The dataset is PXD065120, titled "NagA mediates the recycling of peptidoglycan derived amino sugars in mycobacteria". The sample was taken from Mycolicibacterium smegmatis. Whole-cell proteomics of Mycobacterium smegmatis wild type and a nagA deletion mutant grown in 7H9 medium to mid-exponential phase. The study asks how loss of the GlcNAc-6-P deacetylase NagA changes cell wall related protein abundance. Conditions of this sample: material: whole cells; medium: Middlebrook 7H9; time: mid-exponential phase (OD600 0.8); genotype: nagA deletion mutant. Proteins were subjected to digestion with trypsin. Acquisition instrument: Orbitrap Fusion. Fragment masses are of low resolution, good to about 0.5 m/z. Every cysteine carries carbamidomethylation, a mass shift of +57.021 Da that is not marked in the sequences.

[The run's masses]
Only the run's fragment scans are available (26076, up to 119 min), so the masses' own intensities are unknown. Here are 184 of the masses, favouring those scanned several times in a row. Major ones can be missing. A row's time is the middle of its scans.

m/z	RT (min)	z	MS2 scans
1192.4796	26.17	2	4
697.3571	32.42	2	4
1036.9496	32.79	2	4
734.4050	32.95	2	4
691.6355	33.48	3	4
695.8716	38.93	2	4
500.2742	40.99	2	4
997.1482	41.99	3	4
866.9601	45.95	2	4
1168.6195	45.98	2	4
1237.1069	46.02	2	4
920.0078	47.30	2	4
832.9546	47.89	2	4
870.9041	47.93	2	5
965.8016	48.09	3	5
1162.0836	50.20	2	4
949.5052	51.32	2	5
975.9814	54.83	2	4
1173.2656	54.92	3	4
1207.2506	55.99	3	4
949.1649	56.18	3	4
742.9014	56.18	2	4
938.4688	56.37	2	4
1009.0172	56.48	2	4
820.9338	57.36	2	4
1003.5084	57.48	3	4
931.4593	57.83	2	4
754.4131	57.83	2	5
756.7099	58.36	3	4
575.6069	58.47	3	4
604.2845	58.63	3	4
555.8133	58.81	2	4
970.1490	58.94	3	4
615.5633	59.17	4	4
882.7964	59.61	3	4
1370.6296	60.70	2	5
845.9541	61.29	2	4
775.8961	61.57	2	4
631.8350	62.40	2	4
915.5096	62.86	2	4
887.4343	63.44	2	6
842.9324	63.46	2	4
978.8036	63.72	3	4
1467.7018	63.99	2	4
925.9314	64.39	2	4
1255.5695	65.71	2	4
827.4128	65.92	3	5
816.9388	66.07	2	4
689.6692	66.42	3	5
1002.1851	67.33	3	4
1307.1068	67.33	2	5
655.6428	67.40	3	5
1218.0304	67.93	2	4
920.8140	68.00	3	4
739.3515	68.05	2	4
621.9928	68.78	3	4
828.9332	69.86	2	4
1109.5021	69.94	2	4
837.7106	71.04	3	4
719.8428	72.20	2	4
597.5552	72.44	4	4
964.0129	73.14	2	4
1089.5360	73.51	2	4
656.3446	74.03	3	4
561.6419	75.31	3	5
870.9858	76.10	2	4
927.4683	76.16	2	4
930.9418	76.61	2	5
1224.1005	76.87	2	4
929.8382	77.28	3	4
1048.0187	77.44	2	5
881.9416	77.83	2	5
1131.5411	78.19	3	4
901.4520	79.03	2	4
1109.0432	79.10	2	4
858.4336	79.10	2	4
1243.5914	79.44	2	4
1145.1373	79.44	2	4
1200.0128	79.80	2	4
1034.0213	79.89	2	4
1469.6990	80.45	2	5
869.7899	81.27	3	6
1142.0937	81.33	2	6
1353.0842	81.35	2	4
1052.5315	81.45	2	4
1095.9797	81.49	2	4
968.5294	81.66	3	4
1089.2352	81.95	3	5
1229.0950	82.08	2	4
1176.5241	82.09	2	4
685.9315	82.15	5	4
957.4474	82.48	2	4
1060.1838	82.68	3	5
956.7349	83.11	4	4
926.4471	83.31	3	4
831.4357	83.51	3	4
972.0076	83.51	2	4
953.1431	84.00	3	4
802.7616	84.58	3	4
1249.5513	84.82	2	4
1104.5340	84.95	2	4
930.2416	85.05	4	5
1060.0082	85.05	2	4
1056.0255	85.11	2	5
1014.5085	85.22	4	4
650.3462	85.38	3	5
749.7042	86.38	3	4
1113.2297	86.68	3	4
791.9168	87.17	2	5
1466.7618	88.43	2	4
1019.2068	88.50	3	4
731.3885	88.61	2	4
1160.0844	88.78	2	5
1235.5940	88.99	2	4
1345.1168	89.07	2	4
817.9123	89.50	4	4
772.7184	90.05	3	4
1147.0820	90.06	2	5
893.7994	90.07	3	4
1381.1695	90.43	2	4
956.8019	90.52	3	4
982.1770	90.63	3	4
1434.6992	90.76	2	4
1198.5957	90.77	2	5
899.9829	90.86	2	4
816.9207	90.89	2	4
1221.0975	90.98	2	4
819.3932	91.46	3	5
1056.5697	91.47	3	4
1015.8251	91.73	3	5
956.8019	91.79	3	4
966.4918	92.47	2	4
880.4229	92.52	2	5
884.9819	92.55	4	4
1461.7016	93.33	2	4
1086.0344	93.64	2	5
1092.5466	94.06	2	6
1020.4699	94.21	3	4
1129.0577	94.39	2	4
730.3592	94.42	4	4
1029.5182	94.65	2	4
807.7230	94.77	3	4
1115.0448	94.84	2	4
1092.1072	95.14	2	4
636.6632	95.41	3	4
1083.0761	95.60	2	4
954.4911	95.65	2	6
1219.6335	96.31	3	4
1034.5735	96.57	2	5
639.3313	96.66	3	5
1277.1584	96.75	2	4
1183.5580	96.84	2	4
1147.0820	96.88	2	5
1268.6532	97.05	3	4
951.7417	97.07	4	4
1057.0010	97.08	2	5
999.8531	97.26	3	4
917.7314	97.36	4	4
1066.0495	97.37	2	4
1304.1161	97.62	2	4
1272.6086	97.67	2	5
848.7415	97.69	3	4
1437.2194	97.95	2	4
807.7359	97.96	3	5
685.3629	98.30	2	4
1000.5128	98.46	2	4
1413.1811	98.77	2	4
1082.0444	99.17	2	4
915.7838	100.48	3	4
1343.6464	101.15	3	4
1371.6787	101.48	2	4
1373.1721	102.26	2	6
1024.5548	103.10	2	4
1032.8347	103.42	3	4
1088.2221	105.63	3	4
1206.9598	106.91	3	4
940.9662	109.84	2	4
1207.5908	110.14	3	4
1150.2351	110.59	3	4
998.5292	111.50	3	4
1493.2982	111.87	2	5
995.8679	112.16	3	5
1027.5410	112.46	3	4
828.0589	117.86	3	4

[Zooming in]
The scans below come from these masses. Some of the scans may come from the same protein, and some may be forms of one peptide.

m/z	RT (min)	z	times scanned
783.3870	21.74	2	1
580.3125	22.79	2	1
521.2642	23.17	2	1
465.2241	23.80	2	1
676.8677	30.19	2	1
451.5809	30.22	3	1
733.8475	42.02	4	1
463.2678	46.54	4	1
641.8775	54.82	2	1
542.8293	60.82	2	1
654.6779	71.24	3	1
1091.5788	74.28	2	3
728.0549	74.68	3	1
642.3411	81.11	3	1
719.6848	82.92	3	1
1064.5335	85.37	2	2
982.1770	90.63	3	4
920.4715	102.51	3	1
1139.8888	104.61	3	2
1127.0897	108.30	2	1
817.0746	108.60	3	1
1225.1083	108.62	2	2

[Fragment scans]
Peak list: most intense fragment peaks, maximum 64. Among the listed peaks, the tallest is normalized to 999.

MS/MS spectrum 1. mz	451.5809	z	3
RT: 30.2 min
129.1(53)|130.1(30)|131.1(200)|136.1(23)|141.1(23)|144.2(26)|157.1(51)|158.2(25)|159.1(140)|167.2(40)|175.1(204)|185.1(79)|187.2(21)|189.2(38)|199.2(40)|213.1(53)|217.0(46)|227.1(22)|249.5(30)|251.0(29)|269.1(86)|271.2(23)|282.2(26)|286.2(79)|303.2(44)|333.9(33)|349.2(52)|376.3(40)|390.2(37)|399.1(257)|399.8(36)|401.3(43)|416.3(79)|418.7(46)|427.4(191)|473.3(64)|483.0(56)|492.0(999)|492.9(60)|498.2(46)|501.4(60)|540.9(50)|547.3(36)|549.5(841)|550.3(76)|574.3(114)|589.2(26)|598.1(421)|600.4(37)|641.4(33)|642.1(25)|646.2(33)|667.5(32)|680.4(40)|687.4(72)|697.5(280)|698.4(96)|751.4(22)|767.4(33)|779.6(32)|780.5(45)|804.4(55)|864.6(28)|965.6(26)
Proposed sequence: ASPDERPALLQR
Posterior probability: 99%
Source protein: Serine--tRNA ligase (serS, A0R638)
Assigned peaks: 131.1: a2+, 141.1: b2-H2O+, 159.1: b2+, 175.1: y1+, 303.2: y2+, 399.1: y10+++, 416.3: y3+, 427.4: y7++, 492.0: y8++, 549.5: y9++, 598.1: y10++, 600.4: y5+, 641.4: y11++, 697.5: y6+, 698.4: y6+ iso1

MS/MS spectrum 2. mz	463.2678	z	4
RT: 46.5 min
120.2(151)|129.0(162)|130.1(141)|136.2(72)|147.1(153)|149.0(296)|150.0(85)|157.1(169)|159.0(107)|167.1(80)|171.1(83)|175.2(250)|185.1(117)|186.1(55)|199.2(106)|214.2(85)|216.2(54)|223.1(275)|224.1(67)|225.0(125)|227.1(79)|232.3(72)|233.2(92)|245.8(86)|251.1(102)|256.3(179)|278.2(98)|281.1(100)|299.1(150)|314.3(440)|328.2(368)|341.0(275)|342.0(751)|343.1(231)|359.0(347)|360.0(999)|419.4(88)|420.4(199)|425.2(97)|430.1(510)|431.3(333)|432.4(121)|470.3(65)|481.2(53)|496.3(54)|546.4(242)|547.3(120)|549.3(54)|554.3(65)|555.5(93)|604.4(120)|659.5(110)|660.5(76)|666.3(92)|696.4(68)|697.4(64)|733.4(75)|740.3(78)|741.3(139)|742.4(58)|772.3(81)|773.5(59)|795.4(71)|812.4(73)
Proposed sequence: VVSRPEPELALLDAGKR
Posterior probability: 99%
Source protein: Amino acid aldolase or racemase-like protein (D-serine dehydratase) (MSMEI_3698, I7G3L7)
Assigned peaks: 157.1: y1-H2O+, 175.2: y1+, 199.2: b2+, 216.2: y4++, 360.0: y3+, 425.2: b4-NH3+, 546.4: y5+, 659.5: y6+, 772.3: y7+

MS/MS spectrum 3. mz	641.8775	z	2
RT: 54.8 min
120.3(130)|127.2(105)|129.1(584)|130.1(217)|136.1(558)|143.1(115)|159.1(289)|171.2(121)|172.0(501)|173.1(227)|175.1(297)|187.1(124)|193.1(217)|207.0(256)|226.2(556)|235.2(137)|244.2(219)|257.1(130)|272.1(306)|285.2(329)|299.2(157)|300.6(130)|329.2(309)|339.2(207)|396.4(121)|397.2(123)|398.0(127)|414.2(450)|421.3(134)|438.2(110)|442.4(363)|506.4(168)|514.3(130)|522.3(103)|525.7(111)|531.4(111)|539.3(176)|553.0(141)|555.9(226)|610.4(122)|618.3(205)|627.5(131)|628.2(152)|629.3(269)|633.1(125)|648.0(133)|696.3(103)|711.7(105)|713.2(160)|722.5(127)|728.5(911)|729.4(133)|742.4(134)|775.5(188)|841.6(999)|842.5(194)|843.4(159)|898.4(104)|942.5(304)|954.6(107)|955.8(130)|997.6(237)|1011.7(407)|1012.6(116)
Proposed sequence: SGLALPARWRR
Posterior probability: 95%
Source protein: TRAP transporter, 4TM/12TM fusion protein (MSMEI_0956, I7G2T8)
Assigned peaks: 127.2: b2-H2O+, 159.1: imm(W), 175.1: y1+, 329.2: b4+, 421.3: y6++, 442.4: b5+, 539.3: b6+, 610.4: b7+, 633.1: precursor-H2O++, 841.6: y6+, 842.5: y6+ iso1, 954.6: y7+

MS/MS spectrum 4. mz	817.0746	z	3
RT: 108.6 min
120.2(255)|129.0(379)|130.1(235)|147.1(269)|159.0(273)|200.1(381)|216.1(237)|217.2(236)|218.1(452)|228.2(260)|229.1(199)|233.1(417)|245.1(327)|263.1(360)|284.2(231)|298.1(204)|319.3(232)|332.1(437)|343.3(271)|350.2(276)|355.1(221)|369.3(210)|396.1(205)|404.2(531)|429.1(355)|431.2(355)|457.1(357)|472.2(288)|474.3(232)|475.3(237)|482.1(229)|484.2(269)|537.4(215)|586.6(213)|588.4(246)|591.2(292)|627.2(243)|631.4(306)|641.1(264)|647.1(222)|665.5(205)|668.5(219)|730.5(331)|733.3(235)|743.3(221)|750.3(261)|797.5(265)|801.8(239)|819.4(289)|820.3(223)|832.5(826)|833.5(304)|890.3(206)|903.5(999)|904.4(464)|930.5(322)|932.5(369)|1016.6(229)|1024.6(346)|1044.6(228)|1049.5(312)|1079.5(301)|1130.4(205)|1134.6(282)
Proposed sequence: FDSVAGGLDADGLTNLADELASVAK
Posterior probability: 98%
Source protein: ATP synthase subunit b-delta (atpFH, A0R203)
Assigned peaks: 129.0: y1-H2O+, 147.1: y1+, 200.1: y2-H2O+, 218.1: y2+, 245.1: b2-H2O+, 263.1: b2+, 332.1: b3-H2O+, 350.2: b3+, 404.2: y4+, 431.2: b4-H2O+, 475.3: y5+, 588.4: y6+, 832.5: y8+, 833.5: y8+ iso1, 903.5: y9+, 904.4: y9+ iso1, 1016.6: y10+

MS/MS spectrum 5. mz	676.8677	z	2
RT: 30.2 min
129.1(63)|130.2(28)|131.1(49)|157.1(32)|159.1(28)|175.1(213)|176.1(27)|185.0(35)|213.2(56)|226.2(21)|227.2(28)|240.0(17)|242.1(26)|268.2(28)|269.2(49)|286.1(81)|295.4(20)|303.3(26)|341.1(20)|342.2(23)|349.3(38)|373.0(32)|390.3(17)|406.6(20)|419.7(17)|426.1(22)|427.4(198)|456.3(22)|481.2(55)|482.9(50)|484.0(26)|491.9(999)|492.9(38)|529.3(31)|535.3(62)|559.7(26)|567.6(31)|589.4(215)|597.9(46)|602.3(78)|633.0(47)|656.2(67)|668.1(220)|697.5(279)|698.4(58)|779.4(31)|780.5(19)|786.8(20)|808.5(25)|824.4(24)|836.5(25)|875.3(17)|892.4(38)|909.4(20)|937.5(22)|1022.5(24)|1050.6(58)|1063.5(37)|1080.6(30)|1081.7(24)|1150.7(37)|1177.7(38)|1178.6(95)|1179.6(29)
The same neutral mass as scan 1, at another charge and at about the same time. The peaks in common include that scan's b2+, y1+, y2+, y6+, y7++, y8++ and y10++.
Proposed sequence: ASPDERPALLQR
Posterior probability: 99%
Source protein: Serine--tRNA ligase (serS, A0R638)
Assigned peaks: 131.1: a2+, 157.1: y1-H2O+, 159.1: b2+, 175.1: y1+, 286.1: y2-NH3+, 303.3: y2+, 349.3: y6++, 427.4: y7++, 491.9: y8++, 529.3: y4+, 597.9: y10++, 656.2: b6+, 668.1: precursor-H2O++, 697.5: y6+, 698.4: y6+ iso1, 824.4: b8+, 836.5: y7-NH3+, 937.5: b9+, 1050.6: b10+, 1080.6: y9-NH3+, 1081.7: y9-NH3+ iso1, 1177.7: y10-NH3+, 1178.6: b11+, 1179.6: b11+ iso1

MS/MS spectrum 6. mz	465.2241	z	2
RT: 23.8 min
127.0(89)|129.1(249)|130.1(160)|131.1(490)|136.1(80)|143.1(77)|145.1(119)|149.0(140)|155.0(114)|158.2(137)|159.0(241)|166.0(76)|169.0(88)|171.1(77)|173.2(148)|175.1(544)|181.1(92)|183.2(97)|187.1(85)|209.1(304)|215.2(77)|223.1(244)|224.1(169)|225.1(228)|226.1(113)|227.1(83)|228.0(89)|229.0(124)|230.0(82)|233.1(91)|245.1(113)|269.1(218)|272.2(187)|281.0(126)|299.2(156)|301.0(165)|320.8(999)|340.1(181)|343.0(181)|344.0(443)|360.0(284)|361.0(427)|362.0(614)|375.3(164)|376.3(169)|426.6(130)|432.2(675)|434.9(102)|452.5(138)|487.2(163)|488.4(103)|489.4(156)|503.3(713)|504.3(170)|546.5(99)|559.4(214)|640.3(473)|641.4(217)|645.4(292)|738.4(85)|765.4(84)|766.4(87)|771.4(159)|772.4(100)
Proposed sequence: SAMHAWAR
Posterior probability: 99%
Source protein: Amino acid aldolase or racemase-like protein (D-serine dehydratase) (MSMEI_3698, I7G3L7)
Assigned peaks: 131.1: a2+, 175.1: y1+, 320.8: y5++, 432.2: y3+, 503.3: y4+, 504.3: y4+ iso1, 640.3: y5+, 641.4: y5+ iso1, 771.4: y6+, 772.4: y6+ iso1

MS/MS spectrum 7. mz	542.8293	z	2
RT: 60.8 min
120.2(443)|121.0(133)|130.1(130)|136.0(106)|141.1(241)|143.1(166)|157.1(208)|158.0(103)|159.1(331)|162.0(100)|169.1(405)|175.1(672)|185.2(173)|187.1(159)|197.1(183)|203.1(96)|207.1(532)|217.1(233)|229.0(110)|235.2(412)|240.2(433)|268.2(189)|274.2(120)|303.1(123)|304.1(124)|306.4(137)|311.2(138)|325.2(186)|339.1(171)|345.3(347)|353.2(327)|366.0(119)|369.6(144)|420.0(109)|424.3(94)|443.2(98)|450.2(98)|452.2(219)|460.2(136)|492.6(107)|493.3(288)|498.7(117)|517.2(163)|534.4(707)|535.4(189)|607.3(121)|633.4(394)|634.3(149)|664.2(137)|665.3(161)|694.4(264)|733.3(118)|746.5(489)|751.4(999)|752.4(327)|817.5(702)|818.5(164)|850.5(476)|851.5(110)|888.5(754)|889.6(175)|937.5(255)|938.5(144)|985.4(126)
Proposed sequence: VPAALVPYVR
Posterior probability: 99%
Source protein: Serine--tRNA ligase (serS, A0R638)
Assigned peaks: 136.0: imm(Y), 157.1: y1-H2O+, 169.1: a2+, 175.1: y1+, 197.1: b2+, 240.2: a3+, 268.2: b3+, 274.2: y2+, 311.2: a4+, 339.1: b4+, 424.3: a5+, 452.2: b5+, 493.3: y9++, 633.4: y5+, 634.3: y5+ iso1, 746.5: y6+, 817.5: y7+, 818.5: y7+ iso1, 888.5: y8+, 889.6: y8+ iso1

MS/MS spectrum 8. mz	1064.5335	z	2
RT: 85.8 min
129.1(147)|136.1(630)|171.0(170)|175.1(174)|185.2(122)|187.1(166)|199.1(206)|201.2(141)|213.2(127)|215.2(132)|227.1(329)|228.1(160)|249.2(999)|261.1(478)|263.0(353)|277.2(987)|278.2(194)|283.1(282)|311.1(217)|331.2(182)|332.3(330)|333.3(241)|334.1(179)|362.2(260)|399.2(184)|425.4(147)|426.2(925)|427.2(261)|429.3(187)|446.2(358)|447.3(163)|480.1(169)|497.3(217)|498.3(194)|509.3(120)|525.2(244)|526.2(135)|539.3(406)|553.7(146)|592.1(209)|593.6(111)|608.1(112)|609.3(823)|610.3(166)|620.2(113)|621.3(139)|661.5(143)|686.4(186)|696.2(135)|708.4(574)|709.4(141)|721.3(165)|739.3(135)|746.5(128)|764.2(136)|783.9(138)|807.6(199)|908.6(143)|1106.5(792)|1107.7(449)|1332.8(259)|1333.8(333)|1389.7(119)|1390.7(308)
Proposed sequence: IYFDVTGPEPTTVVYNAGGK
Posterior probability: 99%
Source protein: MPT63-like domain-containing protein (MSMEI_5264, I7G7L1)
Assigned peaks: 129.1: y1-H2O+, 136.1: imm(Y), 187.1: y2-NH3+, 249.2: a2+, 261.1: y3+, 277.2: b2+, 332.3: y4+, 429.3: y5-NH3+, 446.2: y5+, 539.3: b4+, 609.3: y6+, 708.4: y7+, 709.4: y7+ iso1, 721.3: b6-H2O+, 739.3: b6+, 908.6: y9+, 1106.5: y11+, 1107.7: y11+ iso1, 1332.8: y13+, 1389.7: y14+

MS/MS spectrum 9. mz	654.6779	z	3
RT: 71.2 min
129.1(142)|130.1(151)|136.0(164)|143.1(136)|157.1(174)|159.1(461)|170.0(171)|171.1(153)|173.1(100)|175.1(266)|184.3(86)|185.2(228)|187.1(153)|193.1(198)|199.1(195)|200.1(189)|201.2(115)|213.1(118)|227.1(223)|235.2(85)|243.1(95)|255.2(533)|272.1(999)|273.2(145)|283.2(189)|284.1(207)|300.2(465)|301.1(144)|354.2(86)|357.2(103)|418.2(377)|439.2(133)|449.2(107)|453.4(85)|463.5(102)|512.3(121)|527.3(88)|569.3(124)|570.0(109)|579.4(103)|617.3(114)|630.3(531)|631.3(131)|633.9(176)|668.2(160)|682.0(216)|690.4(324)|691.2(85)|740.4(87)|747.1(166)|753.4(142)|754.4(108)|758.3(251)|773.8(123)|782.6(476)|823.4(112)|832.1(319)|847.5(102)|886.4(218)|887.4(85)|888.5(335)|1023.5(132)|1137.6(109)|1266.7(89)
Proposed sequence: WLVAILENHQQPDGSVR
Posterior probability: 99%
Source protein: Serine--tRNA ligase (serS, A0R638)
Assigned peaks: 157.1: y1-H2O+, 159.1: imm(W), 175.1: y1+, 272.1: a2+, 300.2: b2+, 418.2: y4+, 512.3: y9++, 569.3: y10++, 630.3: y6+, 631.3: y6+ iso1, 633.9: y11++, 690.4: y12++, 740.4: y7-H2O+, 747.1: y13++, 758.3: y7+, 782.6: y14++, 832.1: y15++, 886.4: y8+, 887.4: y8+ iso1, 888.5: y16++, 1023.5: y9+, 1137.6: y10+, 1266.7: y11+

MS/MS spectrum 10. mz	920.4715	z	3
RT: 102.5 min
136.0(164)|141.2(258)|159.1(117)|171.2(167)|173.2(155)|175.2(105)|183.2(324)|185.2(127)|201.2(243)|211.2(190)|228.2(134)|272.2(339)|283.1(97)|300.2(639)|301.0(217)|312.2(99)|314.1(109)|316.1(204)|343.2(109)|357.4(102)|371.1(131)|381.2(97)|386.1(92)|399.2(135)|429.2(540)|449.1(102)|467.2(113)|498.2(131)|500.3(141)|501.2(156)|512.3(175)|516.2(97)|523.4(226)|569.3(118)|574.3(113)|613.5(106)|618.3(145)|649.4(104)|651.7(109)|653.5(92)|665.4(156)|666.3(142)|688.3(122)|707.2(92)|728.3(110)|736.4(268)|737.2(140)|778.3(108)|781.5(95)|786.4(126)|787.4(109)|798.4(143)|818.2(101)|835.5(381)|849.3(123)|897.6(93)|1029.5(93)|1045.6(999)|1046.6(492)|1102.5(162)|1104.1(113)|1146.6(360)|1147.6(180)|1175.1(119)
Proposed sequence: LWEVTATDEAVQGNVTPIVSNFNVR
Posterior probability: 90%
Source protein: MPT63-like domain-containing protein (MSMEI_5264, I7G7L1)
Assigned peaks: 159.1: imm(W), 175.2: y1+, 272.2: a2+, 300.2: b2+, 429.2: b3+, 500.3: a4+, 523.4: y9++ or b9++, 649.4: y5+, 736.4: y6+, 737.2: y6+ iso1, 798.4: b15-H2O++, 835.5: y7+, 897.6: b17-H2O++, 1045.6: y9+, 1046.6: y9+ iso1, 1104.1: b21-H2O++, 1146.6: y10+, 1147.6: y10+ iso1

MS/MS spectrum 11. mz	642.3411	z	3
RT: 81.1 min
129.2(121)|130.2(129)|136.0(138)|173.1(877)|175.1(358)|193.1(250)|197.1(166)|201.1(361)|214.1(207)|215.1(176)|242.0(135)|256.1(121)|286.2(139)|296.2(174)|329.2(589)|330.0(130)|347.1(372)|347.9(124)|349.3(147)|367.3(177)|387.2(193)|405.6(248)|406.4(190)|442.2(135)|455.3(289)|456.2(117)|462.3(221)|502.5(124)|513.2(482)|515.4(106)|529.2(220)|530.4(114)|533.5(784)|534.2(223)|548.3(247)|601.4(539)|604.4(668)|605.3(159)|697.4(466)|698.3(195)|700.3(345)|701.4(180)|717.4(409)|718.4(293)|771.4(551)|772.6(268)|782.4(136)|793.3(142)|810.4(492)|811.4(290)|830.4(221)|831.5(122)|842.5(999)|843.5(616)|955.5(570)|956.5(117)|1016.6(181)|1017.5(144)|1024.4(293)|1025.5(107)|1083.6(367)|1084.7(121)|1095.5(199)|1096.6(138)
Proposed sequence: ARGEDPALVDALLAADTAR
Posterior probability: 99%
Source protein: Serine--tRNA ligase (serS, A0R638)
Assigned peaks: 175.1: y1+, 347.1: y3+, 349.3: b7++, 455.3: b9++, 462.3: y4+, 513.2: b10++, 515.4: y5-H2O+, 529.2: b5+, 533.5: y5+, 548.3: b11++, 604.4: y6+, 605.3: y6+ iso1, 697.4: b7+, 698.3: b7+ iso1, 717.4: y7+, 793.3: b8-NH3+, 810.4: b8+, 811.4: b8+ iso1, 830.4: y8+, 831.5: y8+ iso1, 1016.6: y10+, 1017.5: y10+ iso1, 1024.4: b10+, 1025.5: b10+ iso1, 1095.5: b11+, 1096.6: b11+ iso1

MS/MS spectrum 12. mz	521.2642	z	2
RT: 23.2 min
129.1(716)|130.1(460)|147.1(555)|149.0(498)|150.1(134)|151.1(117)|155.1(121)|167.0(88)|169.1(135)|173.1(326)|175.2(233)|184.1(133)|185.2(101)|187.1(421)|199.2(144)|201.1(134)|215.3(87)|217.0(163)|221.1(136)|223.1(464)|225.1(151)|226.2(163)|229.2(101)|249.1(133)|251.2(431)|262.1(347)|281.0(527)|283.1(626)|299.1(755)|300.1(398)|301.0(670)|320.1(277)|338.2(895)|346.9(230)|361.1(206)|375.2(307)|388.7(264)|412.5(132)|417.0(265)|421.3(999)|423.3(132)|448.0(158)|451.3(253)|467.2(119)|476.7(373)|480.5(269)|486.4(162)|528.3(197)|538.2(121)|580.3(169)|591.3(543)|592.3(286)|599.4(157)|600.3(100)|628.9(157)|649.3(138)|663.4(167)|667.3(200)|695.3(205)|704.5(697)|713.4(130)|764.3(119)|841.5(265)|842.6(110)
Proposed sequence: AEHLSELDK
Posterior probability: 99%
Source protein: Amino acid aldolase or racemase-like protein (D-serine dehydratase) (MSMEI_3698, I7G3L7)
Assigned peaks: 129.1: y1-H2O+, 147.1: y1+, 173.1: a2+, 201.1: b2+, 262.1: y2+, 320.1: b3-H2O+, 338.2: b3+, 375.2: y3+, 421.3: y7++, 423.3: a4+, 451.3: b4+, 538.2: b5+, 591.3: y5+, 649.3: b6-H2O+, 667.3: b6+, 704.5: y6+, 841.5: y7+, 842.6: y7+ iso1

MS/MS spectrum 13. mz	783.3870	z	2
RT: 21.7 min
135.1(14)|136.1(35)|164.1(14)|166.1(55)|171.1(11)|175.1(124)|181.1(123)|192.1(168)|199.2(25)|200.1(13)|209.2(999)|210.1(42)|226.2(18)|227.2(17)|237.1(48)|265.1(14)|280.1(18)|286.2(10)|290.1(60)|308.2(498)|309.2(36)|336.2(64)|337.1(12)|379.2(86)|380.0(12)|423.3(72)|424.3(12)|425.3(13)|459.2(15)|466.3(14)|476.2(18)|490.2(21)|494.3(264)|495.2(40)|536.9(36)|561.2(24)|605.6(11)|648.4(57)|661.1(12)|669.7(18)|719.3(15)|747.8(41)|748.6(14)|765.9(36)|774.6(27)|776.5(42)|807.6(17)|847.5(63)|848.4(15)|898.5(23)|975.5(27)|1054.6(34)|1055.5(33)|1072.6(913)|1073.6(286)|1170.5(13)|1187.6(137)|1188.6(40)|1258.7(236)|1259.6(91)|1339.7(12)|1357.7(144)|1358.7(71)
Proposed sequence: AHVADPQAQSATVDR
Posterior probability: 99%
Source protein: ATP synthase subunit b-delta (atpFH, A0R203)
Assigned peaks: 175.1: y1+, 181.1: a2+, 192.1: b2-NH3+, 209.2: b2+, 308.2: b3+, 379.2: b4+, 476.2: b5-H2O+, 490.2: y4+, 494.3: b5+, 495.2: b5+ iso1, 536.9: y10++, 561.2: y5+, 648.4: y6+, 747.8: y14++, 774.6: precursor-H2O++, 776.5: y7+, 847.5: y8+, 848.4: y8+ iso1, 975.5: y9+, 1054.6: y10-H2O+, 1072.6: y10+, 1073.6: y10+ iso1, 1187.6: y11+, 1188.6: y11+ iso1, 1258.7: y12+, 1357.7: y13+, 1358.7: y13+ iso1

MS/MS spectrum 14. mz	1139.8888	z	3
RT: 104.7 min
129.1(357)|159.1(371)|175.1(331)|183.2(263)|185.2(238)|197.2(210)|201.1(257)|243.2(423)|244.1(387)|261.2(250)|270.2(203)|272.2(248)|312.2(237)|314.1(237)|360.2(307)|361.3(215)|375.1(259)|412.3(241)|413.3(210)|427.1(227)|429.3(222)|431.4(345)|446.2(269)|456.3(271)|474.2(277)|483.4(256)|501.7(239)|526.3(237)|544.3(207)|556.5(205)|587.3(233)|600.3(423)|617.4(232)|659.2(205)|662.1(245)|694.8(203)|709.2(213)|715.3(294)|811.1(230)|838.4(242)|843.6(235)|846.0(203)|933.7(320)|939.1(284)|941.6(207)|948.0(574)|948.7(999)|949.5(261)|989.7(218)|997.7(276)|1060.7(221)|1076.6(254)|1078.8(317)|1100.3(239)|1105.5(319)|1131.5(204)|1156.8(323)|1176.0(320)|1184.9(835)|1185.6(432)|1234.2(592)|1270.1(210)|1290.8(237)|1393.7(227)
Proposed sequence: LEADDMYLVGTSEVPLAGYHADEILDLSAGPR
Posterior probability: 99%
Source protein: Serine--tRNA ligase (serS, A0R638)
Assigned peaks: 175.1: y1+, 243.2: b2+, 272.2: y2+, 312.2: y3-NH3+, 314.1: b3+, 429.3: b4+, 544.3: b5+, 600.3: y6+, 715.3: y7+, 838.4: b7+, 939.1: y18-H2O++, 941.6: y9+, 948.0: y18++, 997.7: y19++, 1105.5: y21++, 1184.9: y23++, 1185.6: y11+, 1234.2: y24++, 1290.8: y25++, 1393.7: y13+

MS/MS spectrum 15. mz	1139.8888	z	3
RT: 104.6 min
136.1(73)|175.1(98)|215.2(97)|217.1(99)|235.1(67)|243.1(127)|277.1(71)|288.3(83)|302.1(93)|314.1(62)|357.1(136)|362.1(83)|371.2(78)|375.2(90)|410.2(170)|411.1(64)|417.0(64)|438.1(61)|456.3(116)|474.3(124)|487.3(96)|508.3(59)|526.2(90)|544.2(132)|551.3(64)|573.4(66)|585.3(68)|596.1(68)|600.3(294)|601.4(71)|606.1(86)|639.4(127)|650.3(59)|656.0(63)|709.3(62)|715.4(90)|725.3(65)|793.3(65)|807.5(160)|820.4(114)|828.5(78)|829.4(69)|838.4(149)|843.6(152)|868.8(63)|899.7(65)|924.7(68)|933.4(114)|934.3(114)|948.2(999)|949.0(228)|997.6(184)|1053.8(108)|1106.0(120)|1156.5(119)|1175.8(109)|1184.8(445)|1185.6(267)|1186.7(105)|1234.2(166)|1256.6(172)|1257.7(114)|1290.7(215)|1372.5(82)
The same precursor as scan 14 and at about the same time. The peaks in common include scan 14's y6+, y7+, y11+, y18++, y19++, y23++, y24++ and y25++.
Proposed sequence: LEADDMYLVGTSEVPLAGYHADEILDLSAGPR
Posterior probability: 99%
Source protein: Serine--tRNA ligase (serS, A0R638)
Assigned peaks: 136.1: imm(Y), 175.1: y1+, 215.2: a2+, 243.1: b2+, 314.1: b3+, 487.3: y5+, 526.2: b5-H2O+, 544.2: b5+, 600.3: y6+, 601.4: y6+ iso1, 715.4: y7+, 807.5: y15++, 828.5: y8+, 838.4: b7+, 899.7: y17++, 933.4: b8-H2O+, 948.2: y18++, 997.6: y19++, 1106.0: y21++, 1156.5: y22++, 1175.8: y23-H2O++, 1184.8: y23++, 1185.6: y11+, 1186.7: y11+ iso1, 1234.2: y24++, 1256.6: y12+, 1257.7: y12+ iso1, 1290.7: y25++, 1372.5: y26++

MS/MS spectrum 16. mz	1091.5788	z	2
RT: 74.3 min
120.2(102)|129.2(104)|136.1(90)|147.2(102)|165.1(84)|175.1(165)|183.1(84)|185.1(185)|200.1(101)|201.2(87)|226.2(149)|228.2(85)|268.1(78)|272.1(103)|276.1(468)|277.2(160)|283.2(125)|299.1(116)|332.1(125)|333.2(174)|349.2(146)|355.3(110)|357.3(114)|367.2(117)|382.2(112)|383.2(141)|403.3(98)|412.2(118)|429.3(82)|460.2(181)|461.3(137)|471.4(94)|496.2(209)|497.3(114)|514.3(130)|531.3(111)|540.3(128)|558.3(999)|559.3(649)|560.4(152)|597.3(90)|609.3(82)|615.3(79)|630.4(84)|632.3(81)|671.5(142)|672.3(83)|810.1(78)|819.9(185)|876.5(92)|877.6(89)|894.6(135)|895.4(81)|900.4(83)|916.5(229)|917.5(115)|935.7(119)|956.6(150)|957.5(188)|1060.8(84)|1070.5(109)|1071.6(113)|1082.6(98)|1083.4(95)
Proposed sequence: ALFQVATPQGVNPSTIPQGEK
Posterior probability: 99%
Source protein: MPT63-like domain-containing protein (MSMEI_5264, I7G7L1)
Assigned peaks: 120.2: imm(F), 129.2: y1-H2O+, 147.2: y1+, 185.1: b2+, 276.1: y2+, 332.1: b3+, 333.2: y3+, 460.2: b4+, 461.3: y4+, 531.3: a5+, 540.3: y5-H2O+, 558.3: y5+, 630.4: b6+, 671.5: y6+, 956.6: y9+ or b9+, 1070.5: y10+, 1082.6: precursor-H2O++

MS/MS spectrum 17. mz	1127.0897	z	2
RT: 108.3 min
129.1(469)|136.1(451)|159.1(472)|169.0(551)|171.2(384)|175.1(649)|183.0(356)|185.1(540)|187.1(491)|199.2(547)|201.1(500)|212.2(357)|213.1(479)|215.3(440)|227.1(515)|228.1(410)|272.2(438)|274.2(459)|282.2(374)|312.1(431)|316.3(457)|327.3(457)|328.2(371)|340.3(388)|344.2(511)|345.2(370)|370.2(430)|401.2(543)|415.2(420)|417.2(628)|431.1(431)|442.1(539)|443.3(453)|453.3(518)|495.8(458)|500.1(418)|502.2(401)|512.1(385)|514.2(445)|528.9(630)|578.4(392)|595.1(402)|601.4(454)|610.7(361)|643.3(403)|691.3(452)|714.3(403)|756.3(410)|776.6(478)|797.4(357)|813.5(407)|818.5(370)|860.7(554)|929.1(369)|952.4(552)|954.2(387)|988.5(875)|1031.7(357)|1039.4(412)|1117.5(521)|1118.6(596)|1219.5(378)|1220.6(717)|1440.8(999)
Proposed sequence: VGELDDLAPLLEGLTATGAGGQR
Posterior probability: 90%
Source protein: Cobalamin biosynthesis protein CobG (cobG, I7GCC3)
Assigned peaks: 129.1: a2+, 175.1: y1+, 417.2: y4+, 514.2: b5+, 756.3: y16++, 818.5: y9+, 988.5: y11+, 1117.5: y12+, 1440.8: y15+

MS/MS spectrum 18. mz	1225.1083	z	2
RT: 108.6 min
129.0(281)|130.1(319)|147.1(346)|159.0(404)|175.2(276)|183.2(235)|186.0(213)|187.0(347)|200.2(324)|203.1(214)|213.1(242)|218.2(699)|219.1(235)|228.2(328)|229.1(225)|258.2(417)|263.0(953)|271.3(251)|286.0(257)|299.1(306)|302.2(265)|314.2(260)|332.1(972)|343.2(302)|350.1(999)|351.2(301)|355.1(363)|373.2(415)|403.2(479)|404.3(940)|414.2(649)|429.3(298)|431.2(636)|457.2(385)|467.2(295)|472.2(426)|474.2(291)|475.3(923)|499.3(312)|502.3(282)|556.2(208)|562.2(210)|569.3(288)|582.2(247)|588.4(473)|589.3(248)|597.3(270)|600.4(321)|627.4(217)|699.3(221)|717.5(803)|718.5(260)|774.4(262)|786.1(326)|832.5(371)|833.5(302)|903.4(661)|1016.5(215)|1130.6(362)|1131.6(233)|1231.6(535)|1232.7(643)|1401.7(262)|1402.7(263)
Same neutral mass as scan 4, in a different charge state and at about the same time. Recurring here: scan 4's y1+, y2+, y4+, y5+, y6+, y8+, y9+ and y10+.
Proposed sequence: FDSVAGGLDADGLTNLADELASVAK
Posterior probability: 99%
Source protein: ATP synthase subunit b-delta (atpFH, A0R203)
Assigned peaks: 129.0: y1-H2O+, 147.1: y1+, 200.2: y2-H2O+, 218.2: y2+, 263.0: b2+, 299.1: y3-H2O+, 332.1: b3-H2O+, 350.1: b3+, 351.2: b3+ iso1, 404.3: y4+, 431.2: b4-H2O+, 475.3: y5+, 502.3: b5-H2O+, 588.4: y6+, 717.5: y7+, 718.5: y7+ iso1, 832.5: y8+, 903.4: y9+, 1016.5: y10+, 1130.6: y11+, 1131.6: y11+ iso1, 1231.6: y12+, 1401.7: y14+, 1402.7: y14+ iso1

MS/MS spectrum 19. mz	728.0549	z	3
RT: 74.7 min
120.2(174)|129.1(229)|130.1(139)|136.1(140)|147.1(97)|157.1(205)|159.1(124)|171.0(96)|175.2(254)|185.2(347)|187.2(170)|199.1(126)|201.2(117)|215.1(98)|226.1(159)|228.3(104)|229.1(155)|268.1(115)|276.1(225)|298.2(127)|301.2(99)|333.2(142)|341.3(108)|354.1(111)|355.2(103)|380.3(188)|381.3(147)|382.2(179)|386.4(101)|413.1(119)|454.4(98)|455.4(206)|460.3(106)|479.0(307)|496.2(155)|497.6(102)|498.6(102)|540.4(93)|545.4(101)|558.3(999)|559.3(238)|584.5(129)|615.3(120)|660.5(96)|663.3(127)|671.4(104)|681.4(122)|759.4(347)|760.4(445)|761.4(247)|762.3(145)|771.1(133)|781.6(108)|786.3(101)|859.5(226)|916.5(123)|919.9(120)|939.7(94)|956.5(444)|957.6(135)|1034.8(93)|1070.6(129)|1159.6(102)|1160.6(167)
Same neutral mass as scan 16, in a different charge state and at about the same time. Shared peaks include that scan's b2+, b4+, y1+, y2+, y3+, y5+, y6+ and y10+.
Proposed sequence: ALFQVATPQGVNPSTIPQGEK
Posterior probability: 99%
Source protein: MPT63-like domain-containing protein (MSMEI_5264, I7G7L1)
Assigned peaks: 120.2: imm(F), 129.1: y1-H2O+, 147.1: y1+, 157.1: a2+, 185.2: b2+, 276.1: y2+, 333.2: y3+, 460.3: b4+, 479.0: y9++ or b9++, 558.3: y5+, 671.4: y6+, 859.5: y8+, 916.5: b18-H2O++, 956.5: y9+ or b9+, 1070.6: y10+

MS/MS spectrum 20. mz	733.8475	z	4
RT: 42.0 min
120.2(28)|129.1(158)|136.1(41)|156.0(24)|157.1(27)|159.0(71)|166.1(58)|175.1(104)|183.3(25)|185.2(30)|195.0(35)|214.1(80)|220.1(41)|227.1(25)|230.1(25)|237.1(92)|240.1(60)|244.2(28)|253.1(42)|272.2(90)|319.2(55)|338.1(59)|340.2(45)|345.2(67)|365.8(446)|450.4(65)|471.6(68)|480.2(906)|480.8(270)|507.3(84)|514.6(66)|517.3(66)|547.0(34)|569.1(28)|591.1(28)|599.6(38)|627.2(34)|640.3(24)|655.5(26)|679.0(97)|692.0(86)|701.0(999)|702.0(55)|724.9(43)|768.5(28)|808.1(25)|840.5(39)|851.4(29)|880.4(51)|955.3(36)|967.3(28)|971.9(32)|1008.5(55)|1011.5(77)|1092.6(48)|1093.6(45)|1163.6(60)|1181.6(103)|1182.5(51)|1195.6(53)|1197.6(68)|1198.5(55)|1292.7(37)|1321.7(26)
Proposed sequence: VHQFDKVEGFIYCKPEDAEAEHQR
Posterior probability: 90%
Source protein: Serine--tRNA ligase (serS, A0R638)
Assigned peaks: 120.2: imm(F), 136.1: imm(Y), 157.1: y1-H2O+, 175.1: y1+, 183.3: b3++, 237.1: b2+, 627.2: b5+, 640.3: y5+, 840.5: y7+, 955.3: y8+, 1181.6: y10+

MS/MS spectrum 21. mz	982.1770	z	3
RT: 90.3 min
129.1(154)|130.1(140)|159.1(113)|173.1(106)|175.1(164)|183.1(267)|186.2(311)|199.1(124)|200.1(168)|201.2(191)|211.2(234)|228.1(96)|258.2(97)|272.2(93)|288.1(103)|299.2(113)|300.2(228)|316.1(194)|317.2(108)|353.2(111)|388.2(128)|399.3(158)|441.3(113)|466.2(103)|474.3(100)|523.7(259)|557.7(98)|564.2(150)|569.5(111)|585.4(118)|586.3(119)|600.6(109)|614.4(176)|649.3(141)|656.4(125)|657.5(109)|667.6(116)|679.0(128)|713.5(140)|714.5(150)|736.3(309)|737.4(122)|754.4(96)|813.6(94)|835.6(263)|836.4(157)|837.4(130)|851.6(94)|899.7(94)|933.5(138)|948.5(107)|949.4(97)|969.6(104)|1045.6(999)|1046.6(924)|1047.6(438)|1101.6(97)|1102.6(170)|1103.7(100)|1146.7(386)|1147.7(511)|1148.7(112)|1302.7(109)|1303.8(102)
Relative to scan 10, the neutral mass is about 185.12 Da heavier. Shared peaks include scan 10's y1+, y5+, y6+, y7+, y9+ and y10+. Moved by the same mass: that scan's b3+ to 614.4 (b5+ here).
Proposed sequence: GKLWEVTATDEAVQGNVTPIVSNFNVR
Posterior probability: 99%
Source protein: MPT63-like domain-containing protein (MSMEI_5264, I7G7L1)
Assigned peaks: 159.1: imm(W), 175.1: y1+, 186.2: b2+, 299.2: b3+, 388.2: y3+, 614.4: b5+, 649.3: y5+, 713.5: b6+, 736.3: y6+, 737.4: y6+ iso1, 835.6: y7+, 836.4: y7+ iso1, 948.5: y8+, 969.6: b9-NH3+, 1045.6: y9+, 1101.6: b10+, 1146.7: y10+

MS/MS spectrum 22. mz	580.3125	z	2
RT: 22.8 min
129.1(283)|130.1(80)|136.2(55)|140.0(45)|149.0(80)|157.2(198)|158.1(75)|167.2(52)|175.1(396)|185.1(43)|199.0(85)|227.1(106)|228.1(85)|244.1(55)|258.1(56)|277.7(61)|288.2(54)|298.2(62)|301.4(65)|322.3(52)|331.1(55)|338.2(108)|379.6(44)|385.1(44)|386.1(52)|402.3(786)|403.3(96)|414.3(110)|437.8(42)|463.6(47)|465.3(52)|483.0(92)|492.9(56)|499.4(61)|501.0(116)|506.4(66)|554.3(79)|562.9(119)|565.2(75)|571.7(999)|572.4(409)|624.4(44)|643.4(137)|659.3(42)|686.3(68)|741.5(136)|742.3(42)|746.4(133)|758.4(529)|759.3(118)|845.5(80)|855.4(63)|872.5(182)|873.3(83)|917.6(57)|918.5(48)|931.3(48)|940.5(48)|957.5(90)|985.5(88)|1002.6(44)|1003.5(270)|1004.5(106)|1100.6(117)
Proposed sequence: RSAVSAADNLR
Posterior probability: 99%
Source protein: Serine--tRNA ligase (serS, A0R638)
Assigned peaks: 129.1: a1+, 157.2: y1-H2O+, 175.1: y1+, 227.1: b2-NH3+, 244.1: b2+, 288.2: y2+, 298.2: b3-NH3+, 402.3: y3+, 403.3: y3+ iso1, 414.3: b4+, 554.3: b6-H2O+, 571.7: precursor-H2O++, 572.4: b6+, 643.4: b7+, 659.3: y6+, 741.5: b8-NH3+, 742.3: b8-NH3+ iso1, 746.4: y7+, 758.4: b8+, 759.3: b8+ iso1, 845.5: y8+, 855.4: b9-NH3+, 872.5: b9+, 957.5: a10+, 985.5: b10+, 1003.5: y10+, 1004.5: y10+ iso1

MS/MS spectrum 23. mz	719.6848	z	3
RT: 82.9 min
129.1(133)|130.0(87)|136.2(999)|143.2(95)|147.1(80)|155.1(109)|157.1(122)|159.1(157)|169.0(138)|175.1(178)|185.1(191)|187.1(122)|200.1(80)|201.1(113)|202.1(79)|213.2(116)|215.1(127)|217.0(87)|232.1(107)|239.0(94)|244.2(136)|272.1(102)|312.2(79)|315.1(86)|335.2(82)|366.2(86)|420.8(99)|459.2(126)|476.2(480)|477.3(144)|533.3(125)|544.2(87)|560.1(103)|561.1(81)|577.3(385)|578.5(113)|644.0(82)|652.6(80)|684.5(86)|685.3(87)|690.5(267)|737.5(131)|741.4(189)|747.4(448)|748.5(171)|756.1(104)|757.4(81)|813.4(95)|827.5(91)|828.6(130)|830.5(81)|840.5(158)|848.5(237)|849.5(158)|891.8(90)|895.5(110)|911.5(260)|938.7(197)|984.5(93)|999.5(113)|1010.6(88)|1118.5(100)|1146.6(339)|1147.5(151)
Proposed sequence: AGAYVIHDDGFYTGITPFGR
Posterior probability: 99%
Source protein: Amino acid aldolase or racemase-like protein (D-serine dehydratase) (MSMEI_3698, I7G3L7)
Assigned peaks: 129.1: b2+, 136.2: imm(Y), 157.1: y1-H2O+, 175.1: y1+, 200.1: b3+, 215.1: y2-NH3+, 232.1: y2+, 335.2: a4+, 476.2: y4+, 477.3: y4+ iso1, 577.3: y5+, 578.5: y5+ iso1, 690.5: y6+, 747.4: y7+, 748.5: y7+ iso1, 827.5: b8+, 830.5: y8-H2O+, 848.5: y8+, 849.5: y8+ iso1, 999.5: b10+, 1146.6: b11+, 1147.5: b11+ iso1

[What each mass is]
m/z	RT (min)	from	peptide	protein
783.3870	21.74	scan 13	AHVADPQAQSATVDR	atpFH
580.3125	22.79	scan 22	RSAVSAADNLR	serS
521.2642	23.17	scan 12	AEHLSELDK	Amino acid aldolase or racemase-like protein (D-serine dehydratase) (I7G3L7)
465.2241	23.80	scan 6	SAMHAWAR	Amino acid aldolase or racemase-like protein (D-serine dehydratase) (I7G3L7)
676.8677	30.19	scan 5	ASPDERPALLQR	serS
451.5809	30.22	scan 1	ASPDERPALLQR	serS
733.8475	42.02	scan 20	VHQFDKVEGFIYCKPEDAEAEHQR	serS
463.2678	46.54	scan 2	VVSRPEPELALLDAGKR	Amino acid aldolase or racemase-like protein (D-serine dehydratase) (I7G3L7)
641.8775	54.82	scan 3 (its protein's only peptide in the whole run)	SGLALPARWRR	TRAP transporter, 4TM/12TM fusion protein (I7G2T8) (rests on one peptide)
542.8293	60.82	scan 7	VPAALVPYVR	serS
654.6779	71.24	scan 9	WLVAILENHQQPDGSVR	serS
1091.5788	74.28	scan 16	ALFQVATPQGVNPSTIPQGEK	MPT63-like domain-containing protein (I7G7L1)
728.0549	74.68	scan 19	ALFQVATPQGVNPSTIPQGEK	MPT63-like domain-containing protein (I7G7L1)
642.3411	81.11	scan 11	ARGEDPALVDALLAADTAR	serS
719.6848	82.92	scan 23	AGAYVIHDDGFYTGITPFGR	Amino acid aldolase or racemase-like protein (D-serine dehydratase) (I7G3L7)
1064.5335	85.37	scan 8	IYFDVTGPEPTTVVYNAGGK	MPT63-like domain-containing protein (I7G7L1)
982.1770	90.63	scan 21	GKLWEVTATDEAVQGNVTPIVSNFNVR	MPT63-like domain-containing protein (I7G7L1)
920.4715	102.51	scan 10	LWEVTATDEAVQGNVTPIVSNFNVR	MPT63-like domain-containing protein (I7G7L1)
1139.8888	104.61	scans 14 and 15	LEADDMYLVGTSEVPLAGYHADEILDLSAGPR	serS
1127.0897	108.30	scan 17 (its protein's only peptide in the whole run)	VGELDDLAPLLEGLTATGAGGQR	cobG (rests on one peptide)
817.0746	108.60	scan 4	FDSVAGGLDADGLTNLADELASVAK	atpFH
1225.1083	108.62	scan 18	FDSVAGGLDADGLTNLADELASVAK	atpFH

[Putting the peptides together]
- Scans 1, 5, 7, 9, 11, 14, 15, 20 and 22: 7 peptides of Serine--tRNA ligase (serS, A0R638). These scans cover residues 20-49, 62-73, 216-247, 273-296 and 385-411 of its 417 residues.
- Scans 2, 6, 12 and 23: 4 peptides of Amino acid aldolase or racemase-like protein (D-serine dehydratase) (MSMEI_3698, I7G3L7). These scans cover residues 56-64, 329-348 and 357-381 of its 472 residues.
- Scans 4, 13 and 18: 2 peptides of ATP synthase subunit b-delta (atpFH, A0R203). These scans cover residues 135-149 and 187-211 of its 445 residues.
- Scans 8, 10, 16, 19 and 21: 4 peptides of MPT63-like domain-containing protein (MSMEI_5264, I7G7L1). These scans cover residues 75-101, 110-130 and 135-154 of its 346 residues.